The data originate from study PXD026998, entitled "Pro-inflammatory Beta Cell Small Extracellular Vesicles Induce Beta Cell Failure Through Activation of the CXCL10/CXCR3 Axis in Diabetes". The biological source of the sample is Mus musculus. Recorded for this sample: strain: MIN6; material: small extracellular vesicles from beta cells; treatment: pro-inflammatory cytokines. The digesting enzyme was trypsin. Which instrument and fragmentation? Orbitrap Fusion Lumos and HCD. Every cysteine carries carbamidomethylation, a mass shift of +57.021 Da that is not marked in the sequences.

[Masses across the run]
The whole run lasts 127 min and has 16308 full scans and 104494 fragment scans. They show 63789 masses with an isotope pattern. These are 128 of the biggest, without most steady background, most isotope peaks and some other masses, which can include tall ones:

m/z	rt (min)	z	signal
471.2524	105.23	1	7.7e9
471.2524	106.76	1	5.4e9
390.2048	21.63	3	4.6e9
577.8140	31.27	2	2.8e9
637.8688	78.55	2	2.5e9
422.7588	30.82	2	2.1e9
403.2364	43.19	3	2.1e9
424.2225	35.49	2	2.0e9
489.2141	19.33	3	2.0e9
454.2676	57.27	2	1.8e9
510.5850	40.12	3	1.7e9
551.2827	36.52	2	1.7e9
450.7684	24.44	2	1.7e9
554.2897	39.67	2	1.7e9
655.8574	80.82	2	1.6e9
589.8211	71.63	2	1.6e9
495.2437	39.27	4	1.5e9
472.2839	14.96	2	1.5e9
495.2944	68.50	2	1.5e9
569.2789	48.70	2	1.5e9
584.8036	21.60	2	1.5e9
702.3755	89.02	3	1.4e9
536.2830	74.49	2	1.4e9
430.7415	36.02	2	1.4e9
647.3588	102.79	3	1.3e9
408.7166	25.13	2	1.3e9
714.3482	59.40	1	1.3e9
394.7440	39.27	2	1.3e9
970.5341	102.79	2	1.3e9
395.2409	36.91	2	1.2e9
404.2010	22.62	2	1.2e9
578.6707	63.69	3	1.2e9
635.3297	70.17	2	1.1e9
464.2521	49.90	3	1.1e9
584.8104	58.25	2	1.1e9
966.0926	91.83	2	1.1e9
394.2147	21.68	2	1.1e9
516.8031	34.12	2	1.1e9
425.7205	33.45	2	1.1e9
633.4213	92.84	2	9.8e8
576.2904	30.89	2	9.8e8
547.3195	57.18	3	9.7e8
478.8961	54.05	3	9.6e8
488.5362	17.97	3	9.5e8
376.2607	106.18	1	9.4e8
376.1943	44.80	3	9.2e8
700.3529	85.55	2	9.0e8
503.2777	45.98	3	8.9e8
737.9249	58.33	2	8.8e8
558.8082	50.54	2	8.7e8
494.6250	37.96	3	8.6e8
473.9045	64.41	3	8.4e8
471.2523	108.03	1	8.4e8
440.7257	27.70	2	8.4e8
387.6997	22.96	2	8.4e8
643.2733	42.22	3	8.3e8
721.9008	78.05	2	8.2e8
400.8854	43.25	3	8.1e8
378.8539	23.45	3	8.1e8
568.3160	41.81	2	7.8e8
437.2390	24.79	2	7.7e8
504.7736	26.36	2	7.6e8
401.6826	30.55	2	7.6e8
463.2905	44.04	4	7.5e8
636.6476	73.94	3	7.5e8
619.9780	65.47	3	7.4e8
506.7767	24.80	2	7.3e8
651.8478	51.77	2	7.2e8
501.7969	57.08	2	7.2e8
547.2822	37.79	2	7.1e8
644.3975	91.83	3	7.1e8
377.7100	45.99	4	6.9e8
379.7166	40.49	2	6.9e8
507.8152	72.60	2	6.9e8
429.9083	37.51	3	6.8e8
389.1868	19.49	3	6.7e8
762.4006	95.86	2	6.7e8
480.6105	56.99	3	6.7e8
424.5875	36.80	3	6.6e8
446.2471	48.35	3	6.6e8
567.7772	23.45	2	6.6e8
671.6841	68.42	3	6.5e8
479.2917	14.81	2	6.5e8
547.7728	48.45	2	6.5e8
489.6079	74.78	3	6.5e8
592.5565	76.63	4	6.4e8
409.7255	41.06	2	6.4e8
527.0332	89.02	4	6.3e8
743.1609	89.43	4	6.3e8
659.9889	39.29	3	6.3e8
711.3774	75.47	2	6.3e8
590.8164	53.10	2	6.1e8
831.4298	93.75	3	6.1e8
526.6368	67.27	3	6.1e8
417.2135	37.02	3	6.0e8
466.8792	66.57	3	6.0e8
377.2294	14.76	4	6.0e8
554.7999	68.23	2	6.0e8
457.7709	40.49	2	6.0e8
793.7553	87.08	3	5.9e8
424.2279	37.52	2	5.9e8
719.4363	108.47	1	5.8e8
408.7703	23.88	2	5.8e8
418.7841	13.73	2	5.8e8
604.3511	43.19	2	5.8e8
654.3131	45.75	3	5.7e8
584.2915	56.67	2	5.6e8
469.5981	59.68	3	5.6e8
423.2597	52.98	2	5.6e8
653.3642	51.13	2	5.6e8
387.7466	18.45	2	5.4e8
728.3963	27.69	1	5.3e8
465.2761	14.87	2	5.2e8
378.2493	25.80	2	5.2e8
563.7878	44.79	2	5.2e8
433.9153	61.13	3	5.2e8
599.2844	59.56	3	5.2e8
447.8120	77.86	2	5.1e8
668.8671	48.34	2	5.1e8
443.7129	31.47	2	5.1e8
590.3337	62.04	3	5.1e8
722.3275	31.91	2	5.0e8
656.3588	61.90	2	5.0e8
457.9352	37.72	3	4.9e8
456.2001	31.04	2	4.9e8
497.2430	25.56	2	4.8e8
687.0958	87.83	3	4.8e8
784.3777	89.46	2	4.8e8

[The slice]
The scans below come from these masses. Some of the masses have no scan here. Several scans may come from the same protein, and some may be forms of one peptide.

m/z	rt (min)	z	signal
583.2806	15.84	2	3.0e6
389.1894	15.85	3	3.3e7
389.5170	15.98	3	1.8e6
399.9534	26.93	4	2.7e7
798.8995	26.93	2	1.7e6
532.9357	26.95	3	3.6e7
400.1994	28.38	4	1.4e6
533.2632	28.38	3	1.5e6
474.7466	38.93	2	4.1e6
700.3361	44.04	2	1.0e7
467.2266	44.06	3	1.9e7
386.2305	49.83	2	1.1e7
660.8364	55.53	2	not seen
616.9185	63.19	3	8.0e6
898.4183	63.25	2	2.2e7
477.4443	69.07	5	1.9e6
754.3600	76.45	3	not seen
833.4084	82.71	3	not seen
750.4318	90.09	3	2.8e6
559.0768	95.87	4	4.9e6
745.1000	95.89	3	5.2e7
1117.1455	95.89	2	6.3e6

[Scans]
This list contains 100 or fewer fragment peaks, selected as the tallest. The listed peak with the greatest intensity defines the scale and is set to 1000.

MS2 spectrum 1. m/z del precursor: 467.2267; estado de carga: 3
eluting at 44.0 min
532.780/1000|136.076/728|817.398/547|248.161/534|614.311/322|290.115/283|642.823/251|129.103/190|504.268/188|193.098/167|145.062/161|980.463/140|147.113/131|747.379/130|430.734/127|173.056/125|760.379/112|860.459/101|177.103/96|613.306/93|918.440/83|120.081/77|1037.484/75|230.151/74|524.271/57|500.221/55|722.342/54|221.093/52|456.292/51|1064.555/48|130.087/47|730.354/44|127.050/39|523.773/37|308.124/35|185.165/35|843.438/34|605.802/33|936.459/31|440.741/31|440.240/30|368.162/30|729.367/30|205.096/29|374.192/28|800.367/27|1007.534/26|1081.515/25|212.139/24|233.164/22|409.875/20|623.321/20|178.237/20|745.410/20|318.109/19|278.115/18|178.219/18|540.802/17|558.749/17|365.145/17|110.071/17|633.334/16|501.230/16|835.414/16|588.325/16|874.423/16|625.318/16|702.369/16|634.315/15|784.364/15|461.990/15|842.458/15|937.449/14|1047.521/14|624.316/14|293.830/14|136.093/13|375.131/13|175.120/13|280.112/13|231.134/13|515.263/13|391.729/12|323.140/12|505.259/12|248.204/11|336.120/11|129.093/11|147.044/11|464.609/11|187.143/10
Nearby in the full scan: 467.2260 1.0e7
What it could be:
#1 N(+0.98)GYGFINRNDTK | near certain
Labelled peaks:
- y9 2+, 532.780
- imm. Y, 136.076
- y2, 248.161
- y10 2+, 614.311
- y11 2+, 642.823
- y1-H2O, 129.103
- y8 2+, 504.268
- internal GY-CO, 193.098
- a2, 145.062
- y1, 147.113
- y6, 747.379
- y7 2+, 430.734
- b2, 173.056
- y7, 860.459
- internal GF-CO, 177.103
- imm. F, 120.081
- b9, 1037.484
- y2-H2O, 230.151
- y9-NH3 2+, 524.271
- internal NRND, 500.221
- internal GY, 221.093
- y9, 1064.555
- y1-NH3, 130.087
- y6-NH3, 730.354
- y9-H2O 2+, 523.773
- a3, 308.124
- y7-NH3, 843.438
- y10-NH3 2+, 605.802
- internal YGF, 368.162
- y6-H2O, 729.367
- internal GF, 205.096
- y6 2+, 374.192
- y8, 1007.534
- y10 3+, 409.875
- b3-H2O, 318.109
- internal GYG, 278.115
- y5, 633.334
- y11-NH3 2+, 634.315
- y7-H2O, 842.458
- y9-NH3, 1047.521
- b4-H2O, 375.131
- y2-NH3, 231.134
- b3, 336.120

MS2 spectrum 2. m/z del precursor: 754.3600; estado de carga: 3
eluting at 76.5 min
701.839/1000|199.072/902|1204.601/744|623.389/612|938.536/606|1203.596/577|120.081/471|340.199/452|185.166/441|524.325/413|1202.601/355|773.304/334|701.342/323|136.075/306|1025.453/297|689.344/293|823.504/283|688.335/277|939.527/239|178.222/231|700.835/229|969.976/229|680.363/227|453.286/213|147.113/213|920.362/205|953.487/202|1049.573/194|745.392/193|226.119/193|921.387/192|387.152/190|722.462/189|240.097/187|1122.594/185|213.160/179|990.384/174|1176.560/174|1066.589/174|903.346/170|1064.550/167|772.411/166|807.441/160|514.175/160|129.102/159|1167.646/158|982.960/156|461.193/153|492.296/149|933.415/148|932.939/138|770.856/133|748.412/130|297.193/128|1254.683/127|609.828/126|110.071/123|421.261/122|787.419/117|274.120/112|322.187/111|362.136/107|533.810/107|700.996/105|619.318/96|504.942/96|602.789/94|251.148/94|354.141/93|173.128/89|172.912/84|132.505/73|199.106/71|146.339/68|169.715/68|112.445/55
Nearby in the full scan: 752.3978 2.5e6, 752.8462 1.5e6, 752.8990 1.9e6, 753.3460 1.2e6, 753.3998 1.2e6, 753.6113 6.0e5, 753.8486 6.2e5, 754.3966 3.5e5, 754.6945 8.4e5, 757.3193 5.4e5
What it could be:
#1 QQNCQGGFSSTQDTVVALHAL | near certain
Labelled peaks:
- y6, 623.389
- y9, 938.536
- imm. F, 120.081
- y3, 340.199
- y5, 524.325
- b7, 773.304
- y8, 823.504
- y4, 453.286
- b8, 920.362
- y10-NH3, 1049.573
- y7, 722.462
- b2-NH3, 240.097
- b9-NH3, 990.384
- y10, 1066.589
- b8-NH3, 903.346
- b4-NH3, 514.175
- y11, 1167.646
- y12, 1254.683
- imm. H, 110.071
- internal VALH, 421.261
- y3-H2O, 322.187
- y10 2+, 533.810
- y12-NH3 2+, 619.318
- b3-NH3, 354.141

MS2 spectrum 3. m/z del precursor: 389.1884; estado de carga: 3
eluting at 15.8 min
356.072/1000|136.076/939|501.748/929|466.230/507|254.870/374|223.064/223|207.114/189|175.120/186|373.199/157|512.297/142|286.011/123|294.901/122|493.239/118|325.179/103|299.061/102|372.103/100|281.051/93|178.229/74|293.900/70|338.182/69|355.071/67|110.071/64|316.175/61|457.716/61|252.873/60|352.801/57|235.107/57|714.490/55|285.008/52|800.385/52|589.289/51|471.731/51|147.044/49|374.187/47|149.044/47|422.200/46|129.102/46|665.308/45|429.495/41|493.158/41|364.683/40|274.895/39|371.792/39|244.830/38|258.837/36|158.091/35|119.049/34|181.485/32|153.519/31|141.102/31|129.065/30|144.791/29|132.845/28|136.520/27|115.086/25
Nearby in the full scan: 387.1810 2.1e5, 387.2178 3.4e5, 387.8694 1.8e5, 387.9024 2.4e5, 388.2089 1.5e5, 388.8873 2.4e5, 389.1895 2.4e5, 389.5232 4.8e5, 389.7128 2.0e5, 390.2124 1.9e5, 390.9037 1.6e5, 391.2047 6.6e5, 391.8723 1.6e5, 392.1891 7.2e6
What it could be:
#1 YAADRNHYR | near certain
Labelled peaks:
- imm. Y, 136.076
- y8 2+, 501.748
- y7 2+, 466.230
- a2, 207.114
- y1, 175.120
- y5 2+, 373.199
- y8-NH3 2+, 493.239
- y2, 338.182
- imm. H, 110.071
- y7-NH3 2+, 457.716
- b2, 235.107
- y4, 589.289
- y6-NH3 2+, 422.200
- y5-NH3 2+, 364.683
- y1-NH3, 158.091

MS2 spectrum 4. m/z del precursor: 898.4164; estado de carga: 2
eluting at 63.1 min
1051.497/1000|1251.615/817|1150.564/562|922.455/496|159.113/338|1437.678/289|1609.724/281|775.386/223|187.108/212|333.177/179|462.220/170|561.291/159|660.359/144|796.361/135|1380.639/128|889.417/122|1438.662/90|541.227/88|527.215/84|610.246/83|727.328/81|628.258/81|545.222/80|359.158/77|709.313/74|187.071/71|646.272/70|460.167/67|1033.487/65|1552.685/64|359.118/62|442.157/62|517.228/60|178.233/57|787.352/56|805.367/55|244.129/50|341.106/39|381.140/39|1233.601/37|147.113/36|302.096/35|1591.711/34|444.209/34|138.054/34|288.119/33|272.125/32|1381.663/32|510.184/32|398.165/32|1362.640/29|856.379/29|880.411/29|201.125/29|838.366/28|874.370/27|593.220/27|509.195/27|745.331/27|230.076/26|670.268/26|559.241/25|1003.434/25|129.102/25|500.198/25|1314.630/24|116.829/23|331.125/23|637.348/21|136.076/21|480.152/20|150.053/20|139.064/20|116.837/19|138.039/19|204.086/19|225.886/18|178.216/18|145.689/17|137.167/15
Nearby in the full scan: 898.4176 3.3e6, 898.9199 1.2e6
What it could be:
#1 SVGDGETVEFDVVEGEK | near certain
Labelled peaks:
- y9, 1051.497
- y11, 1251.615
- y10, 1150.564
- y8, 922.455
- a2, 159.113
- y13, 1437.678
- y15, 1609.724
- y7, 775.386
- b2, 187.108
- y3, 333.177
- y4, 462.220
- y5, 561.291
- y6, 660.359
- y15-H2O 2+, 796.361
- p-H2O 2+, 889.417
- b6-H2O, 527.215
- b8-H2O, 727.328
- b7-H2O, 628.258
- b6, 545.222
- b4, 359.158
- internal GE, 187.071
- b7, 646.272
- y9-H2O, 1033.487
- internal GDGE, 359.118
- a6, 517.228
- y15 2+, 805.367
- b3, 244.129
- y11-H2O, 1233.601
- y1, 147.113
- y15-H2O, 1591.711
- y4-H2O, 444.209
- internal GET, 288.119
- internal VGD, 272.125
- b5-H2O, 398.165
- y12-H2O, 1362.640
- b9-H2O, 856.379
- internal TV, 201.125
- b8, 745.331
- internal GDG, 230.076
- b10-H2O, 1003.434
- y1-H2O, 129.102

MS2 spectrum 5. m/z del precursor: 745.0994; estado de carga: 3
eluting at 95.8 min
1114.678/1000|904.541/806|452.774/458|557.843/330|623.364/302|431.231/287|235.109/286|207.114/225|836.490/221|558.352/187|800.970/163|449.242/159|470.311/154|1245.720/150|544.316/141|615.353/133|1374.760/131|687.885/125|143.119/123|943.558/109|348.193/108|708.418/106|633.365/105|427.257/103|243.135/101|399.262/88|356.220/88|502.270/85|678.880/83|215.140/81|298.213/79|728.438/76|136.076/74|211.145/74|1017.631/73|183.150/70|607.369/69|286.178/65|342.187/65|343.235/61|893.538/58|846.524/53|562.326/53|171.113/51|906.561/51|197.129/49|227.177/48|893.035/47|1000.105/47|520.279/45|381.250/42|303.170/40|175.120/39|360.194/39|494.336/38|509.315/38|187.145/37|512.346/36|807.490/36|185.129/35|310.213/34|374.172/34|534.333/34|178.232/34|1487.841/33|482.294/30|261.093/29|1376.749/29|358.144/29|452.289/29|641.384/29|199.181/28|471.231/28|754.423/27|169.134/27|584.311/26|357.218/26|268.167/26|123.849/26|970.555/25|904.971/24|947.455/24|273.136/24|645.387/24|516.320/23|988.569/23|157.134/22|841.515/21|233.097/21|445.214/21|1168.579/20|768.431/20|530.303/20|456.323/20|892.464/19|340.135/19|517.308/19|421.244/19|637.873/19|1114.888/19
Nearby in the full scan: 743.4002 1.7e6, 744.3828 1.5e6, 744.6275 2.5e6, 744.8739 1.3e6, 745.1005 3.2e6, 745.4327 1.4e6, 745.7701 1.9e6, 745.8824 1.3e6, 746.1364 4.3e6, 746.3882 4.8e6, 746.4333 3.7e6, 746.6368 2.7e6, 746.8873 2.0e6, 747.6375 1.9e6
What it could be:
#1 AYITIALLEMPLPVTHPVVR | near certain
Labelled peaks:
- y10, 1114.678
- y8, 904.541
- y8 2+, 452.774
- y10 2+, 557.843
- y11 2+, 623.364
- b4-H2O, 431.231
- b2, 235.109
- a2, 207.114
- y15 2+, 836.490
- y14 2+, 800.970
- b4, 449.242
- y4, 470.311
- y11, 1245.720
- b5-H2O, 544.316
- b6-H2O, 615.353
- y12, 1374.760
- y12 2+, 687.885
- y17 2+, 943.558
- b3, 348.193
- y6, 708.418
- b6, 633.365
- internal ALLE, 427.257
- internal LE, 243.135
- internal ITIA, 399.262
- internal LLE, 356.220
- y12-H2O 2+, 678.880
- internal IT, 215.140
- internal IAL, 298.213
- b7-H2O, 728.438
- imm. Y, 136.076
- internal PL, 211.145
- y9, 1017.631
- internal PL-CO, 183.150
- y5, 607.369
- internal TIA, 286.178
- internal MPL, 342.187
- y16 2+ iso1, 893.538
- b5, 562.326
- internal PV, 197.129
- internal LL, 227.177
- y16 2+, 893.035
- y18 2+, 1000.105
- y1, 175.120
- y9 2+, 509.315
- internal IT-CO, 187.145
- y7, 807.490
- internal IA, 185.129
- internal LPV, 310.213
- a5, 534.333
- y13, 1487.841
- internal EM, 261.093
- internal EMP, 358.144
- internal LL-CO, 199.181
- internal LEMP, 471.231
- internal PV-CO, 169.134
- internal TIA-H2O, 268.167
- b9, 988.569
- internal IA-CO, 157.134
- b8-H2O, 841.515
- internal EM-CO, 233.097
- internal EMP-H2O, 340.135
- a4, 421.244

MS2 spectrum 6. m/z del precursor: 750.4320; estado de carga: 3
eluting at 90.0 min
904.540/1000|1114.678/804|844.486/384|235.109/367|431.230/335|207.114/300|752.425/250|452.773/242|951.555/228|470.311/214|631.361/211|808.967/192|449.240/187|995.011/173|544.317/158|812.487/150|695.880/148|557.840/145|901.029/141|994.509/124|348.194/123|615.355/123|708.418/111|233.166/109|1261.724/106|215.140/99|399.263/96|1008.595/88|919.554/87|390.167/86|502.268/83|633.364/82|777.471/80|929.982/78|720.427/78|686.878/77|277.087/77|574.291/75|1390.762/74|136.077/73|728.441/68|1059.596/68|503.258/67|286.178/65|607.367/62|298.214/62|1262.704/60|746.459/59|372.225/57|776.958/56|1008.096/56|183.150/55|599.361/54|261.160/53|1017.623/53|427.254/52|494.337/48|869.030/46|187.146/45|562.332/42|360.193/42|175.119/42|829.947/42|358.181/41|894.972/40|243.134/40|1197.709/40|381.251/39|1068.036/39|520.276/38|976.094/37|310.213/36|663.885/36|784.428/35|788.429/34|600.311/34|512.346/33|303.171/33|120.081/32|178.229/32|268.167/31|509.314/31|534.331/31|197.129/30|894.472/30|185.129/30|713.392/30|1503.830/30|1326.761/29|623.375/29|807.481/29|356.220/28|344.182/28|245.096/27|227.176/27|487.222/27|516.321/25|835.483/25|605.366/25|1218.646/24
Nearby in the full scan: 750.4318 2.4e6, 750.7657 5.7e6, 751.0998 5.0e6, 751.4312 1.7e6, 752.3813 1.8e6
Against scan 5, this peptide measures about 16.00 Da heavier. Recurring here: that scan's y6, y7, y8, y8 2+, y9, y9 2+, y10 and y10 2+. Moved by the same mass, divided by the ion's charge: that scan's y11 to 1261.724, y11 2+ to 631.361, y12 to 1390.762, y12 2+ to 695.880, y13 to 1503.830.
What it could be:
#1 AYITIALLEM(+15.99)PLPVTHPVVR | near certain
Labelled peaks:
- y8, 904.540
- y10, 1114.678
- y15 2+, 844.486
- b2, 235.109
- b4-H2O, 431.230
- a2, 207.114
- y13 2+, 752.425
- y8 2+, 452.773
- y17 2+, 951.555
- y4, 470.311
- y11 2+, 631.361
- y14 2+, 808.967
- b4, 449.240
- b5-H2O, 544.317
- y15-CH4SO 2+, 812.487
- y12 2+, 695.880
- y10 2+, 557.840
- y16 2+, 901.029
- b3, 348.194
- b6-H2O, 615.355
- y6, 708.418
- y11, 1261.724
- internal IT, 215.140
- internal ITIA, 399.263
- y18 2+ iso1, 1008.595
- y17-CH4SO 2+, 919.554
- b6, 633.364
- y13-CH4SO 2+, 720.427
- y12-H2O 2+, 686.878
- internal EM(+15.99), 277.087
- y12, 1390.762
- imm. Y, 136.077
- b7-H2O, 728.441
- internal LLEM(+15.99), 503.258
- internal TIA, 286.178
- y5, 607.367
- internal IAL, 298.214
- y18 2+, 1008.096
- y11-CH4SO 2+, 599.361
- y9, 1017.623
- internal ALLE, 427.254
- y16-CH4SO 2+, 869.030
- internal IT-CO, 187.146
- b5, 562.332
- y1, 175.119
- internal M(+15.99)PL, 358.181
- internal LE, 243.134
- y11-CH4SO, 1197.709
- y18-CH4SO 2+, 976.094
- internal LPV, 310.213
- y12-CH4SO 2+, 663.885
- internal TIA-H2O, 268.167
- y9 2+, 509.314
- a5, 534.331
- internal PV, 197.129
- internal IA, 185.129
- y13, 1503.830
- y12-CH4SO, 1326.761
- y7, 807.481
- internal LLE, 356.220
- internal M(+15.99)P, 245.096
- internal LL, 227.176
- internal LEM(+15.99)P, 487.222
- y15-H2O 2+, 835.483
- a6, 605.366

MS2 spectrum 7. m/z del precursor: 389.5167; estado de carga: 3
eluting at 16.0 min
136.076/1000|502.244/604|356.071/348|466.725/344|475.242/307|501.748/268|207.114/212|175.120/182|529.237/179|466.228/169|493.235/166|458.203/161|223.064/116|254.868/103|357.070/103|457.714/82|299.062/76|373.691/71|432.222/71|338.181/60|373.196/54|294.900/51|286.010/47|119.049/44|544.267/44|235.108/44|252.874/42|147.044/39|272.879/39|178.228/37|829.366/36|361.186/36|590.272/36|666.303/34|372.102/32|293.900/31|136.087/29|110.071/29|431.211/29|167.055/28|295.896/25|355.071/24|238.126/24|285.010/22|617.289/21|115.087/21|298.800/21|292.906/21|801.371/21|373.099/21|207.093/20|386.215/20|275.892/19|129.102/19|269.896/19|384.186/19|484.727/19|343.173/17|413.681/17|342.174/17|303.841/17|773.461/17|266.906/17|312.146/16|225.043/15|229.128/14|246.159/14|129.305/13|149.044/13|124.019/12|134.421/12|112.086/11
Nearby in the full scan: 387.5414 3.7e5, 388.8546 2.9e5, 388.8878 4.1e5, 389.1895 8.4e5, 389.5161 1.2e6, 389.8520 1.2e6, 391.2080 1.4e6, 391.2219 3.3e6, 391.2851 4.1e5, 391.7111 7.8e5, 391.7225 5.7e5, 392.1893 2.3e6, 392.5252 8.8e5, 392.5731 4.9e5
Relative to scan 3, this peptide measures about 0.98 Da heavier. Recurring here: scan 3's b2, y1 and y2. Moved by the same mass, divided by the ion's charge: scan 3's y4 to 590.272, y5 2+ to 373.691, y7 2+ to 466.725, y8 2+ to 502.244.
What it could be:
#1 YAADRN(+0.98)HYR | near certain
Labelled peaks:
- imm. Y, 136.076
- y8 2+, 502.244
- y7 2+, 466.725
- y3, 475.242
- a2, 207.114
- y1, 175.120
- y8-H2O 2+, 493.235
- y7-NH3 2+, 458.203
- y7-H2O 2+, 457.714
- y5 2+, 373.691
- y2, 338.181
- b2, 235.108
- b7, 829.366
- y4, 590.272
- imm. H, 110.071
- y6 2+, 431.211
- y3 2+, 238.126
- a7, 801.371
- internal ADR, 343.173
- imm. R-NH3, 112.086

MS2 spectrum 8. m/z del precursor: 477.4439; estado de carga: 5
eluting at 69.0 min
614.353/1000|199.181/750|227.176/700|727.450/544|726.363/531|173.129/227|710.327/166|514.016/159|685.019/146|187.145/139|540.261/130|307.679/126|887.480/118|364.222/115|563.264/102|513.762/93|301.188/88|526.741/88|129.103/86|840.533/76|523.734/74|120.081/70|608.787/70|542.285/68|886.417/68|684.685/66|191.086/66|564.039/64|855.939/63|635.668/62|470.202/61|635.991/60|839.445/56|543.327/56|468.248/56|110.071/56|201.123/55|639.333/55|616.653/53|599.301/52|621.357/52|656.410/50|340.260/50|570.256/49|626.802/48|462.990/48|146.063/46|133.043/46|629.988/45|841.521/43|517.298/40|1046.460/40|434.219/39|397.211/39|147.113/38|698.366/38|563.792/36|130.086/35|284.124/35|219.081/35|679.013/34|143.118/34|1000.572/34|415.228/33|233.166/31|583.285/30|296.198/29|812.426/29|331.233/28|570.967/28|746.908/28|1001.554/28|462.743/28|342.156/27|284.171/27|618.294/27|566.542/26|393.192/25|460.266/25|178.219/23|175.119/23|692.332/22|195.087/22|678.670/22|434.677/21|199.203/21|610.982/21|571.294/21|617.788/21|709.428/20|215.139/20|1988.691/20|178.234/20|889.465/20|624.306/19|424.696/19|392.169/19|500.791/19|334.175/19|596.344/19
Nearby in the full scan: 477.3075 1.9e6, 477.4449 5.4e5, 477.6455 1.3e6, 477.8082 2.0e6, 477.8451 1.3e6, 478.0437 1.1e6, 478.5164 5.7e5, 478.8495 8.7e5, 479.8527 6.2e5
What it could be:
#1 MSIFGHSMGGHGALICALKNPGK | near certain
Labelled peaks:
- y7, 727.450
- y20 3+ iso1, 685.019
- y8, 887.480
- y7 2+, 364.222
- y3, 301.188
- y1-H2O, 129.103
- imm. F, 120.081
- y20 3+, 684.685
- a2, 191.086
- y17 2+, 855.939
- y19 3+, 635.668
- y5, 543.327
- imm. H, 110.071
- y18 3+, 616.653
- y12 2+, 621.357
- y6, 656.410
- imm. C(cam), 133.043
- y1, 147.113
- y1-NH3, 130.086
- b2, 219.081
- y9, 1000.572
- y4, 415.228
- y16 2+, 812.426
- y17 3+, 570.967
- y15 2+, 746.908
- internal FGH, 342.156
- y13 3+, 460.266
- b14 2+, 692.332
- y9 2+, 500.791

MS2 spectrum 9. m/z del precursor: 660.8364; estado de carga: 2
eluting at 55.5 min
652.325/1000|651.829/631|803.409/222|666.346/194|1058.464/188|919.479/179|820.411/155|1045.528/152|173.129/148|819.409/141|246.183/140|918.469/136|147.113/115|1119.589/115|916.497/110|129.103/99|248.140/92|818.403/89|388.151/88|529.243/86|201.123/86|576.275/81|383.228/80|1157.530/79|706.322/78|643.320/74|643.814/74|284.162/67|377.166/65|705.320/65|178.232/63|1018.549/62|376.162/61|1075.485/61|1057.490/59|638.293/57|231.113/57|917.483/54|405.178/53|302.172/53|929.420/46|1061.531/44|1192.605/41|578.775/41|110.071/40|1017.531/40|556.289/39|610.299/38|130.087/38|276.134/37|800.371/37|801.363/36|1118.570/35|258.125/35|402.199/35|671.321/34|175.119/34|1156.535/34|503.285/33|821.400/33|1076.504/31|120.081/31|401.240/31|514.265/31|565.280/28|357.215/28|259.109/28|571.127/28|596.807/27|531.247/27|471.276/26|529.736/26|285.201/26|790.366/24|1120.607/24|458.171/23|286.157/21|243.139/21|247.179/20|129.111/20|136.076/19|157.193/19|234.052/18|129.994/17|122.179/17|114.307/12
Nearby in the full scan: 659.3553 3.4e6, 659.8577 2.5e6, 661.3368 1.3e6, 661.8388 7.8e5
What it could be:
#1 QFELHYQEVK | near certain
Labelled peaks:
- p-NH3 2+, 652.325
- p-H2O 2+, 651.829
- y6, 803.409
- y5, 666.346
- b8-NH3, 1058.464
- y8, 1045.528
- y2, 246.183
- y1, 147.113
- y7, 916.497
- y1-H2O, 129.103
- a2, 248.140
- b3-NH3, 388.151
- b8-H2O 2+, 529.243
- b9-NH3, 1157.530
- b8, 1075.485
- b5-NH3, 638.293
- b3, 405.178
- b7-NH3, 929.420
- y9, 1192.605
- b9-H2O 2+, 578.775
- imm. H, 110.071
- y1-NH3, 130.087
- b2, 276.134
- b6-H2O, 800.371
- b6-NH3, 801.363
- b2-H2O, 258.125
- y4, 503.285
- imm. F, 120.081
- y8-H2O 2+, 514.265
- y3-H2O, 357.215
- b2-NH3, 259.109
- y9 2+, 596.807
- b8-NH3 2+, 529.736
- imm. Y, 136.076

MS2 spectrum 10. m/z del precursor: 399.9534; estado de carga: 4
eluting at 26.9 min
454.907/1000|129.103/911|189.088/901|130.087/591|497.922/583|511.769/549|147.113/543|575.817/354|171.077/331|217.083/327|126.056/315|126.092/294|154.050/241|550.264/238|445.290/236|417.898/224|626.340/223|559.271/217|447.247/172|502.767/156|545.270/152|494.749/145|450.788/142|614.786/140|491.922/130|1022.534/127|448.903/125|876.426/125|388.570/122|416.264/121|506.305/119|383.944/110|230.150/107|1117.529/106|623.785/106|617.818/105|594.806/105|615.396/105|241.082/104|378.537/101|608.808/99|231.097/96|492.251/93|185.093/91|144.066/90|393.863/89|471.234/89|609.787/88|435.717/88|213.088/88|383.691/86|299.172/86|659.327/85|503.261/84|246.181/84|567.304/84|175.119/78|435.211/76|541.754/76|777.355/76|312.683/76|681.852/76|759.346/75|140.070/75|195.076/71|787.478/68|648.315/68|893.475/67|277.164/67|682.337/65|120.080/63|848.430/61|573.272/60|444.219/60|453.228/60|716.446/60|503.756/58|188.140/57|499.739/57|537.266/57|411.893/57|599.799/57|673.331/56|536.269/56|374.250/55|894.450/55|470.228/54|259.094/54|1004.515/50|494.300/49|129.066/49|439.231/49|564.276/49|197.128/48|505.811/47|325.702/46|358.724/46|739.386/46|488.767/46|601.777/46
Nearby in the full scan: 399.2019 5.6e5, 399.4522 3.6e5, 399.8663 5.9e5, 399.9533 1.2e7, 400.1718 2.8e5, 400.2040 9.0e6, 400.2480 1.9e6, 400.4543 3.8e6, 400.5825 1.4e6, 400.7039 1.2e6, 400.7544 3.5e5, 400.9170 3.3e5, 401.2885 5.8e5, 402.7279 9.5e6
What it could be:
#1 SEETKENERFTVK | near certain
Labelled peaks:
- y1-H2O, 129.103
- a2, 189.088
- y1-NH3, 130.087
- y8 2+, 511.769
- y1, 147.113
- y9 2+, 575.817
- b2, 217.083
- y10 3+, 417.898
- y10 2+, 626.340
- y7 2+, 447.247
- y8-H2O 2+, 502.767
- y8, 1022.534
- y8-NH3 2+, 503.261
- y2, 246.181
- y9-NH3 2+, 567.304
- y11-H2O 2+, 681.852
- imm. F, 120.080
- y8-H2O, 1004.515
- y4, 494.300
- y5 2+, 325.702

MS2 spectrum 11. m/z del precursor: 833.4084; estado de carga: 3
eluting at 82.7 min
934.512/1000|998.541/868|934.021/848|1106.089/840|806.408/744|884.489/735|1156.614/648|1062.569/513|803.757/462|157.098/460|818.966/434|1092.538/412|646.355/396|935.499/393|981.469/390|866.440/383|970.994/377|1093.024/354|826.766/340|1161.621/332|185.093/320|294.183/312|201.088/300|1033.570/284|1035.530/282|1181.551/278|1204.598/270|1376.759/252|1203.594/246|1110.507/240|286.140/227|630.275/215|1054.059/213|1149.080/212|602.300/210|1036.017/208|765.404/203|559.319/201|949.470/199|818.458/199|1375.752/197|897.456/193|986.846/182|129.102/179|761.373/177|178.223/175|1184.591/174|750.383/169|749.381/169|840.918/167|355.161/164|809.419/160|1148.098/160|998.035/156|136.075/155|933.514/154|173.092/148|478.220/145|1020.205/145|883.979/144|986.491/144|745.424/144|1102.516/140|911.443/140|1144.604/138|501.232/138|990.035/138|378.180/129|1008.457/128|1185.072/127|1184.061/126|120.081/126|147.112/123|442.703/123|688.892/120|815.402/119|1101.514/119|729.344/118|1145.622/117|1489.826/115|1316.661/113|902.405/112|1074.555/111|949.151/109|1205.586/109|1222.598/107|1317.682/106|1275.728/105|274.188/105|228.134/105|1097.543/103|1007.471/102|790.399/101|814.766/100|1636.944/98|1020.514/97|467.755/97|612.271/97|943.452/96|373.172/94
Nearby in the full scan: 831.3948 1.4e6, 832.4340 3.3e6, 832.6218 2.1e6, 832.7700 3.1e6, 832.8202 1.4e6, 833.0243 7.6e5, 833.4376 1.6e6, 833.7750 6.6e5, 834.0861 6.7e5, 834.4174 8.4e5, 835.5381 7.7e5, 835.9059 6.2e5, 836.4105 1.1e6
What it could be:
#1 AELN(+0.98)EFLTRELAEDGYSGVEVR | likely
#2 AELNEFLTRELAEDGYSGVEVR with an M+1 precursor | long shot
The 1 Da shift has two readings: isotope or deamidation.
Labelled peaks, assuming the first:
- y6, 646.355
- y9, 981.469
- y8, 866.440
- y17 2+, 970.994
- y19 2+, 1093.024
- b2, 201.088
- y18 2+, 1035.530
- y11, 1181.551
- b10, 1204.598
- y10, 1110.507
- internal GVE, 286.140
- y5, 559.319
- y16 2+, 897.456
- b13-H2O 2+, 750.383
- y15 2+, 840.918
- y7, 809.419
- imm. Y, 136.075
- a2, 173.092
- imm. F, 120.081
- b8-NH3, 902.405
- y21-NH3 2+, 1205.586
- b11, 1317.682
- y2, 274.188
- y14 2+, 790.399
- internal SGVE, 373.172

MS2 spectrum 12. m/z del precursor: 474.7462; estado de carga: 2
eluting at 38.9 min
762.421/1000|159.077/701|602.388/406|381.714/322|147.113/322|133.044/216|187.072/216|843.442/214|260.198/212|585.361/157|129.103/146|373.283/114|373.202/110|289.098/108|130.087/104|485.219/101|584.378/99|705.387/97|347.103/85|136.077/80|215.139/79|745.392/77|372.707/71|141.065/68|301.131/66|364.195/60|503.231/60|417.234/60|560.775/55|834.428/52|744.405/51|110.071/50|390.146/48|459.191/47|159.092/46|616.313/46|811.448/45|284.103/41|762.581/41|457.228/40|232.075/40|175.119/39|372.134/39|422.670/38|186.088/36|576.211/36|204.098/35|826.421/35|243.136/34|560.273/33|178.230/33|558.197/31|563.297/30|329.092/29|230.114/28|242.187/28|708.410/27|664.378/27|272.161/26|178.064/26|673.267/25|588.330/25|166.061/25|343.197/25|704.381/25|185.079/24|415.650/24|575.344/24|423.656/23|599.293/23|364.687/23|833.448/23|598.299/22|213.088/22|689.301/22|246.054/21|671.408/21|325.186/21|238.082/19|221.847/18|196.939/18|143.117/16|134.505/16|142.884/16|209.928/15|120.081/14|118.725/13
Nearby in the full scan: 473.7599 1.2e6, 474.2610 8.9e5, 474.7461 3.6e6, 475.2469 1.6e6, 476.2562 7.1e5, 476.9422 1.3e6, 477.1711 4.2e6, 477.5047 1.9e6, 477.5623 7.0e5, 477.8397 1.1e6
What it could be:
#1 DACQTLLK | near certain
Labelled peaks:
- y6, 762.421
- a2, 159.077
- y5, 602.388
- y6 2+, 381.714
- y1, 147.113
- imm. C(cam), 133.044
- b2, 187.072
- y2, 260.198
- y5-NH3, 585.361
- y1-H2O, 129.103
- y3, 373.283
- y6-NH3 2+, 373.202
- internal CQ, 289.098
- y1-NH3, 130.087
- y5-H2O, 584.378
- b3, 347.103
- internal TL, 215.139
- y6-NH3, 745.392
- y6-H2O 2+, 372.707
- internal CQTL, 503.231
- y7 2+, 417.234
- y6-H2O, 744.405
- internal CQT, 390.146
- internal AC, 232.075
- internal CQT-H2O, 372.134
- b5, 576.211
- b5-H2O, 558.197
- b3-H2O, 329.092
- internal QT, 230.114
- y2-H2O, 242.187
- internal QTL, 343.197
- b6, 689.301
- internal QTL-H2O, 325.186

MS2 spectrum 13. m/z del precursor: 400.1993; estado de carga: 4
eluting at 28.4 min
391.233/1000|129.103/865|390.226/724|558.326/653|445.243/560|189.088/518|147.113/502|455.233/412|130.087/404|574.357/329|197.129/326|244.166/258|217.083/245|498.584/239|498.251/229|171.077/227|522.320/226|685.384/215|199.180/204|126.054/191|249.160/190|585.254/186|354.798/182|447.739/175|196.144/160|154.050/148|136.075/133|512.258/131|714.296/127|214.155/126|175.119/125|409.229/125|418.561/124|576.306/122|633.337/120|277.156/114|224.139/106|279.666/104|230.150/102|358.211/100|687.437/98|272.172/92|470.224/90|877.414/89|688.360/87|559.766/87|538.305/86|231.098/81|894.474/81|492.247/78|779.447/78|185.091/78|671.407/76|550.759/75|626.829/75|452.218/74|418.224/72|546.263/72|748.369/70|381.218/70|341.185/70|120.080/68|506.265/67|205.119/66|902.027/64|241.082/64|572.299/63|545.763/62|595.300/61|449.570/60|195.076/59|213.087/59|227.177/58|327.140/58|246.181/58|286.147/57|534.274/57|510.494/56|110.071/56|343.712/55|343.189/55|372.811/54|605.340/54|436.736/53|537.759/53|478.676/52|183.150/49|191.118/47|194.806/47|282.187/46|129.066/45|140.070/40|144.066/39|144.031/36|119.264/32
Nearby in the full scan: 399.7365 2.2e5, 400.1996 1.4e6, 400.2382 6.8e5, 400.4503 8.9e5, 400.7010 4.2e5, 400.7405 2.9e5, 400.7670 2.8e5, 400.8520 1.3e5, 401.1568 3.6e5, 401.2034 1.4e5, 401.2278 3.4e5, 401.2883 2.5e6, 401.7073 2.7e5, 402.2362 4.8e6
Relative to scan 10, this peptide measures about 0.98 Da heavier. Recurring here: that scan's b2, y1 and y2. Shifted by that mass, divided by the ion's charge: that scan's y7 2+ to 447.739, y8 2+ to 512.258, y9 2+ to 576.306, y10 2+ to 626.829, y10 3+ to 418.224.
What it could be:
#1 SEETKEN(+0.98)ERFTVK | near certain
Labelled peaks:
- y1-H2O, 129.103
- y6 2+, 390.226
- a2, 189.088
- y1, 147.113
- y1-NH3, 130.087
- b2, 217.083
- y7 2+, 447.739
- y8 2+, 512.258
- y9 2+, 576.306
- y7, 894.474
- y6, 779.447
- y10 2+, 626.829
- y10 3+, 418.224
- y6-H2O 2+, 381.218
- imm. F, 120.080
- y2, 246.181

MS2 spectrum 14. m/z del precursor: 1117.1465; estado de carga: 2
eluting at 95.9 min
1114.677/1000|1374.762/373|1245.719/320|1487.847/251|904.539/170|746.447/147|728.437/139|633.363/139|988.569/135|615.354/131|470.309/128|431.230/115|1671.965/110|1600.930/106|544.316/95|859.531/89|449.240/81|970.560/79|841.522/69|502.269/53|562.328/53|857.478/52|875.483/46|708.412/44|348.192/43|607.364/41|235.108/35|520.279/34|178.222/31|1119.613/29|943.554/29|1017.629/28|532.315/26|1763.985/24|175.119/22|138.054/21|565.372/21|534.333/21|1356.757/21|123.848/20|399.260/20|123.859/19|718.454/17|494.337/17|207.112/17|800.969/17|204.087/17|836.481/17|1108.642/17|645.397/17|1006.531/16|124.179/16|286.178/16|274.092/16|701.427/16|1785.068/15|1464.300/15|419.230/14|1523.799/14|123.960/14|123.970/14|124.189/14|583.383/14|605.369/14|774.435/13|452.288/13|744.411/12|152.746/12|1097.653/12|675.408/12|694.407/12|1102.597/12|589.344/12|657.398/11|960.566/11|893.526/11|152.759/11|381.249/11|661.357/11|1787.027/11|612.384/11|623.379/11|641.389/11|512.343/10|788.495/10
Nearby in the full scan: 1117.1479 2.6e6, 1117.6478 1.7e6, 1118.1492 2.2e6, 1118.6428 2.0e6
The same neutral mass as scan 5, at another charge and at about the same time. The peaks in common include scan 5's y9, y10, y11, y12, y13, y14 2+, y15 2+ and y17 2+.
What it could be:
#1 AYITIALLEMPLPVTHPVVR | near certain
Labelled peaks:
- y10, 1114.677
- y12, 1374.762
- y11, 1245.719
- y13, 1487.847
- y8, 904.539
- b7, 746.447
- b7-H2O, 728.437
- b6, 633.363
- b9, 988.569
- b6-H2O, 615.354
- y4, 470.309
- b4-H2O, 431.230
- y15, 1671.965
- y14, 1600.930
- b5-H2O, 544.316
- b8, 859.531
- b4, 449.240
- b9-H2O, 970.560
- b8-H2O, 841.522
- b5, 562.328
- y6, 708.412
- b3, 348.192
- y5, 607.364
- b2, 235.108
- b10, 1119.613
- y17 2+, 943.554
- y9, 1017.629
- b16, 1763.985
- y1, 175.119
- a5, 534.333
- y12-H2O, 1356.757
- internal ITIA, 399.260
- a7, 718.454
- a2, 207.112
- y14 2+, 800.969
- y15 2+, 836.481
- p-NH3 2+, 1108.642
- internal TIA, 286.178
- a6, 605.369
- y10-NH3, 1097.653

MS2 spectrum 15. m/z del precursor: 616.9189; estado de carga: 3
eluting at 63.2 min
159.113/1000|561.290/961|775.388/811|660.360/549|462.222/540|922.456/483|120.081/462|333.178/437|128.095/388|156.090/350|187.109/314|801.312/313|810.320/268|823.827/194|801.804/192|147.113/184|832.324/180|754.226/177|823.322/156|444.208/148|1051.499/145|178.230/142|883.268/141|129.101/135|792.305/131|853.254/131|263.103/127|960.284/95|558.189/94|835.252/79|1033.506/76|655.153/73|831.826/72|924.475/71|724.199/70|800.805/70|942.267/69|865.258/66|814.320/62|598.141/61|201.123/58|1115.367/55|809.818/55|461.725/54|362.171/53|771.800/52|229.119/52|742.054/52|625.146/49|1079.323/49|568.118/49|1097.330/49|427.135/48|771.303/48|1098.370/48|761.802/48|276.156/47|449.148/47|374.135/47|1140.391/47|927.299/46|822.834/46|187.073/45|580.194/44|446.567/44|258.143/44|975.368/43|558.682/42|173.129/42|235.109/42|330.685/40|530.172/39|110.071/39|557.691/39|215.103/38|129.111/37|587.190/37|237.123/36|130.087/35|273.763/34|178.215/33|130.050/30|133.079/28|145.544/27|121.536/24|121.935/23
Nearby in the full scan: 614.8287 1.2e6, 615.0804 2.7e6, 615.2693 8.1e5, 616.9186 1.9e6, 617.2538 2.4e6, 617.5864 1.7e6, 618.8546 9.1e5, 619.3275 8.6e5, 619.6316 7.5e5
Against scan 4, the neutral mass is about 52.92 Da heavier. Shared peaks include that scan's y1, y3, y4, y5, y6, y7, y8 and y9. Shifted by that mass, divided by the ion's charge: that scan's b6 to 598.141, y15 2+ to 831.826.
What it could be:
#1 SVGDGETVEFDVVEGEK with an iron(III) ion in place of three protons (+52.911 Da) (unlocalised) | very likely
Labelled peaks:
- a2, 159.113
- y5, 561.290
- y7, 775.388
- y6, 660.360
- y4, 462.222
- y8, 922.456
- imm. F, 120.081
- y3, 333.178
- b2, 187.109
- y1, 147.113
- y4-H2O, 444.208
- y9, 1051.499
- y1-H2O, 129.101
- internal FD, 263.103
- y15 2+, 831.826
- b6, 598.141
- internal TV, 201.123
- internal FDV, 362.171
- internal VE, 229.119
- y2, 276.156
- b9, 927.299
- internal GE, 187.073
- y2-H2O, 258.143
- internal TV-CO, 173.129
- internal FD-CO, 235.109
- y6 2+, 330.685
- internal DV, 215.103
- y1-NH3, 130.087

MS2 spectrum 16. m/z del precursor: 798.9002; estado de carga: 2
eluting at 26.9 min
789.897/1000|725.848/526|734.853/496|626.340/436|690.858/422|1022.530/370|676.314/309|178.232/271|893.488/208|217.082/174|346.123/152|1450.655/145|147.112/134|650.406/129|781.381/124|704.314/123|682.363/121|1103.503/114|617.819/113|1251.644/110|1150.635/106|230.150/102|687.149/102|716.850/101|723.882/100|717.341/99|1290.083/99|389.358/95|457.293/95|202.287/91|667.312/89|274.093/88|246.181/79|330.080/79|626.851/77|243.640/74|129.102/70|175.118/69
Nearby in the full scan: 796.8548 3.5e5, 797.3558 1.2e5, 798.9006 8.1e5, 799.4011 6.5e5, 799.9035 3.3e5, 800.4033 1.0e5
Same neutral mass as scan 10, at another charge and at about the same time. The peaks in common include scan 10's b2, y1, y2, y8 and y10 2+.
What it could be:
#1 SEETKENERFTVK | near certain
Labelled peaks:
- p-H2O 2+, 789.897
- b12 2+, 725.848
- y10 2+, 626.340
- y11 2+, 690.858
- y8, 1022.530
- b11 2+, 676.314
- y7, 893.488
- b2, 217.082
- b3, 346.123
- b12, 1450.655
- y1, 147.112
- y5, 650.406
- b6, 704.314
- b9, 1103.503
- y10-NH3 2+, 617.819
- y10, 1251.644
- y9, 1150.635
- internal TK, 230.150
- b12-H2O 2+, 716.850
- b12-NH3 2+, 717.341
- b11-H2O 2+, 667.312
- y2, 246.181
- y1-H2O, 129.102

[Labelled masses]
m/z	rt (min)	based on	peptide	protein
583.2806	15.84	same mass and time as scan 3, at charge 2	YAADRNHYR	Ybx1
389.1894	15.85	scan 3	YAADRNHYR	Ybx1
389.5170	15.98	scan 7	YAADRN(+0.98)HYR	Ybx1
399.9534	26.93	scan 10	SEETKENERFTVK	-
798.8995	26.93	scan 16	SEETKENERFTVK	-
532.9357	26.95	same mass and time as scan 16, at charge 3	SEETKENERFTVK	-
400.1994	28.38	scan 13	SEETKEN(+0.98)ERFTVK	-
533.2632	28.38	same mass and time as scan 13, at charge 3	SEETKEN(+0.98)ERFTVK	-
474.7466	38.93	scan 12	DACQTLLK	-
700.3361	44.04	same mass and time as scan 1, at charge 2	N(+0.98)GYGFINRNDTK	Ybx1 (or a close relative)
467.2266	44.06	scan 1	N(+0.98)GYGFINRNDTK	Ybx1 (or a close relative)
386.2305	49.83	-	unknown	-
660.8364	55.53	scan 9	QFELHYQEVK	-
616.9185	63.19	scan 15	SVGDGETVEFDVVEGEK, carrying an iron(III) ion in place of three protons (+52.911 Da) at an undetermined site	Ybx1 (or a close relative)
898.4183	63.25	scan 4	SVGDGETVEFDVVEGEK	Ybx1 (or a close relative)
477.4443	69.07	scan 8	MSIFGHSMGGHGALICALKNPGK	Esd
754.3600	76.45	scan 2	QQNCQGGFSSTQDTVVALHAL	-
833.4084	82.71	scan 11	AELN(+0.98)EFLTRELAEDGYSGVEVR (uncertain)	Rps3
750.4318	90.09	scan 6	AYITIALLEM(+15.99)PLPVTHPVVR	-
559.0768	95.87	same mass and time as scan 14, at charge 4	AYITIALLEMPLPVTHPVVR	-
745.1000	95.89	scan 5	AYITIALLEMPLPVTHPVVR	-
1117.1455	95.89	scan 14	AYITIALLEMPLPVTHPVVR	-

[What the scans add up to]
- Scans 1, 3, 4, 7 and 15: 3 peptides of Y-box-binding protein 1 (Ybx1, P62960). These scans cover residues 68-79, 100-116 and 136-144 of its 322 residues. 2 of the peptides could also come from a close relative.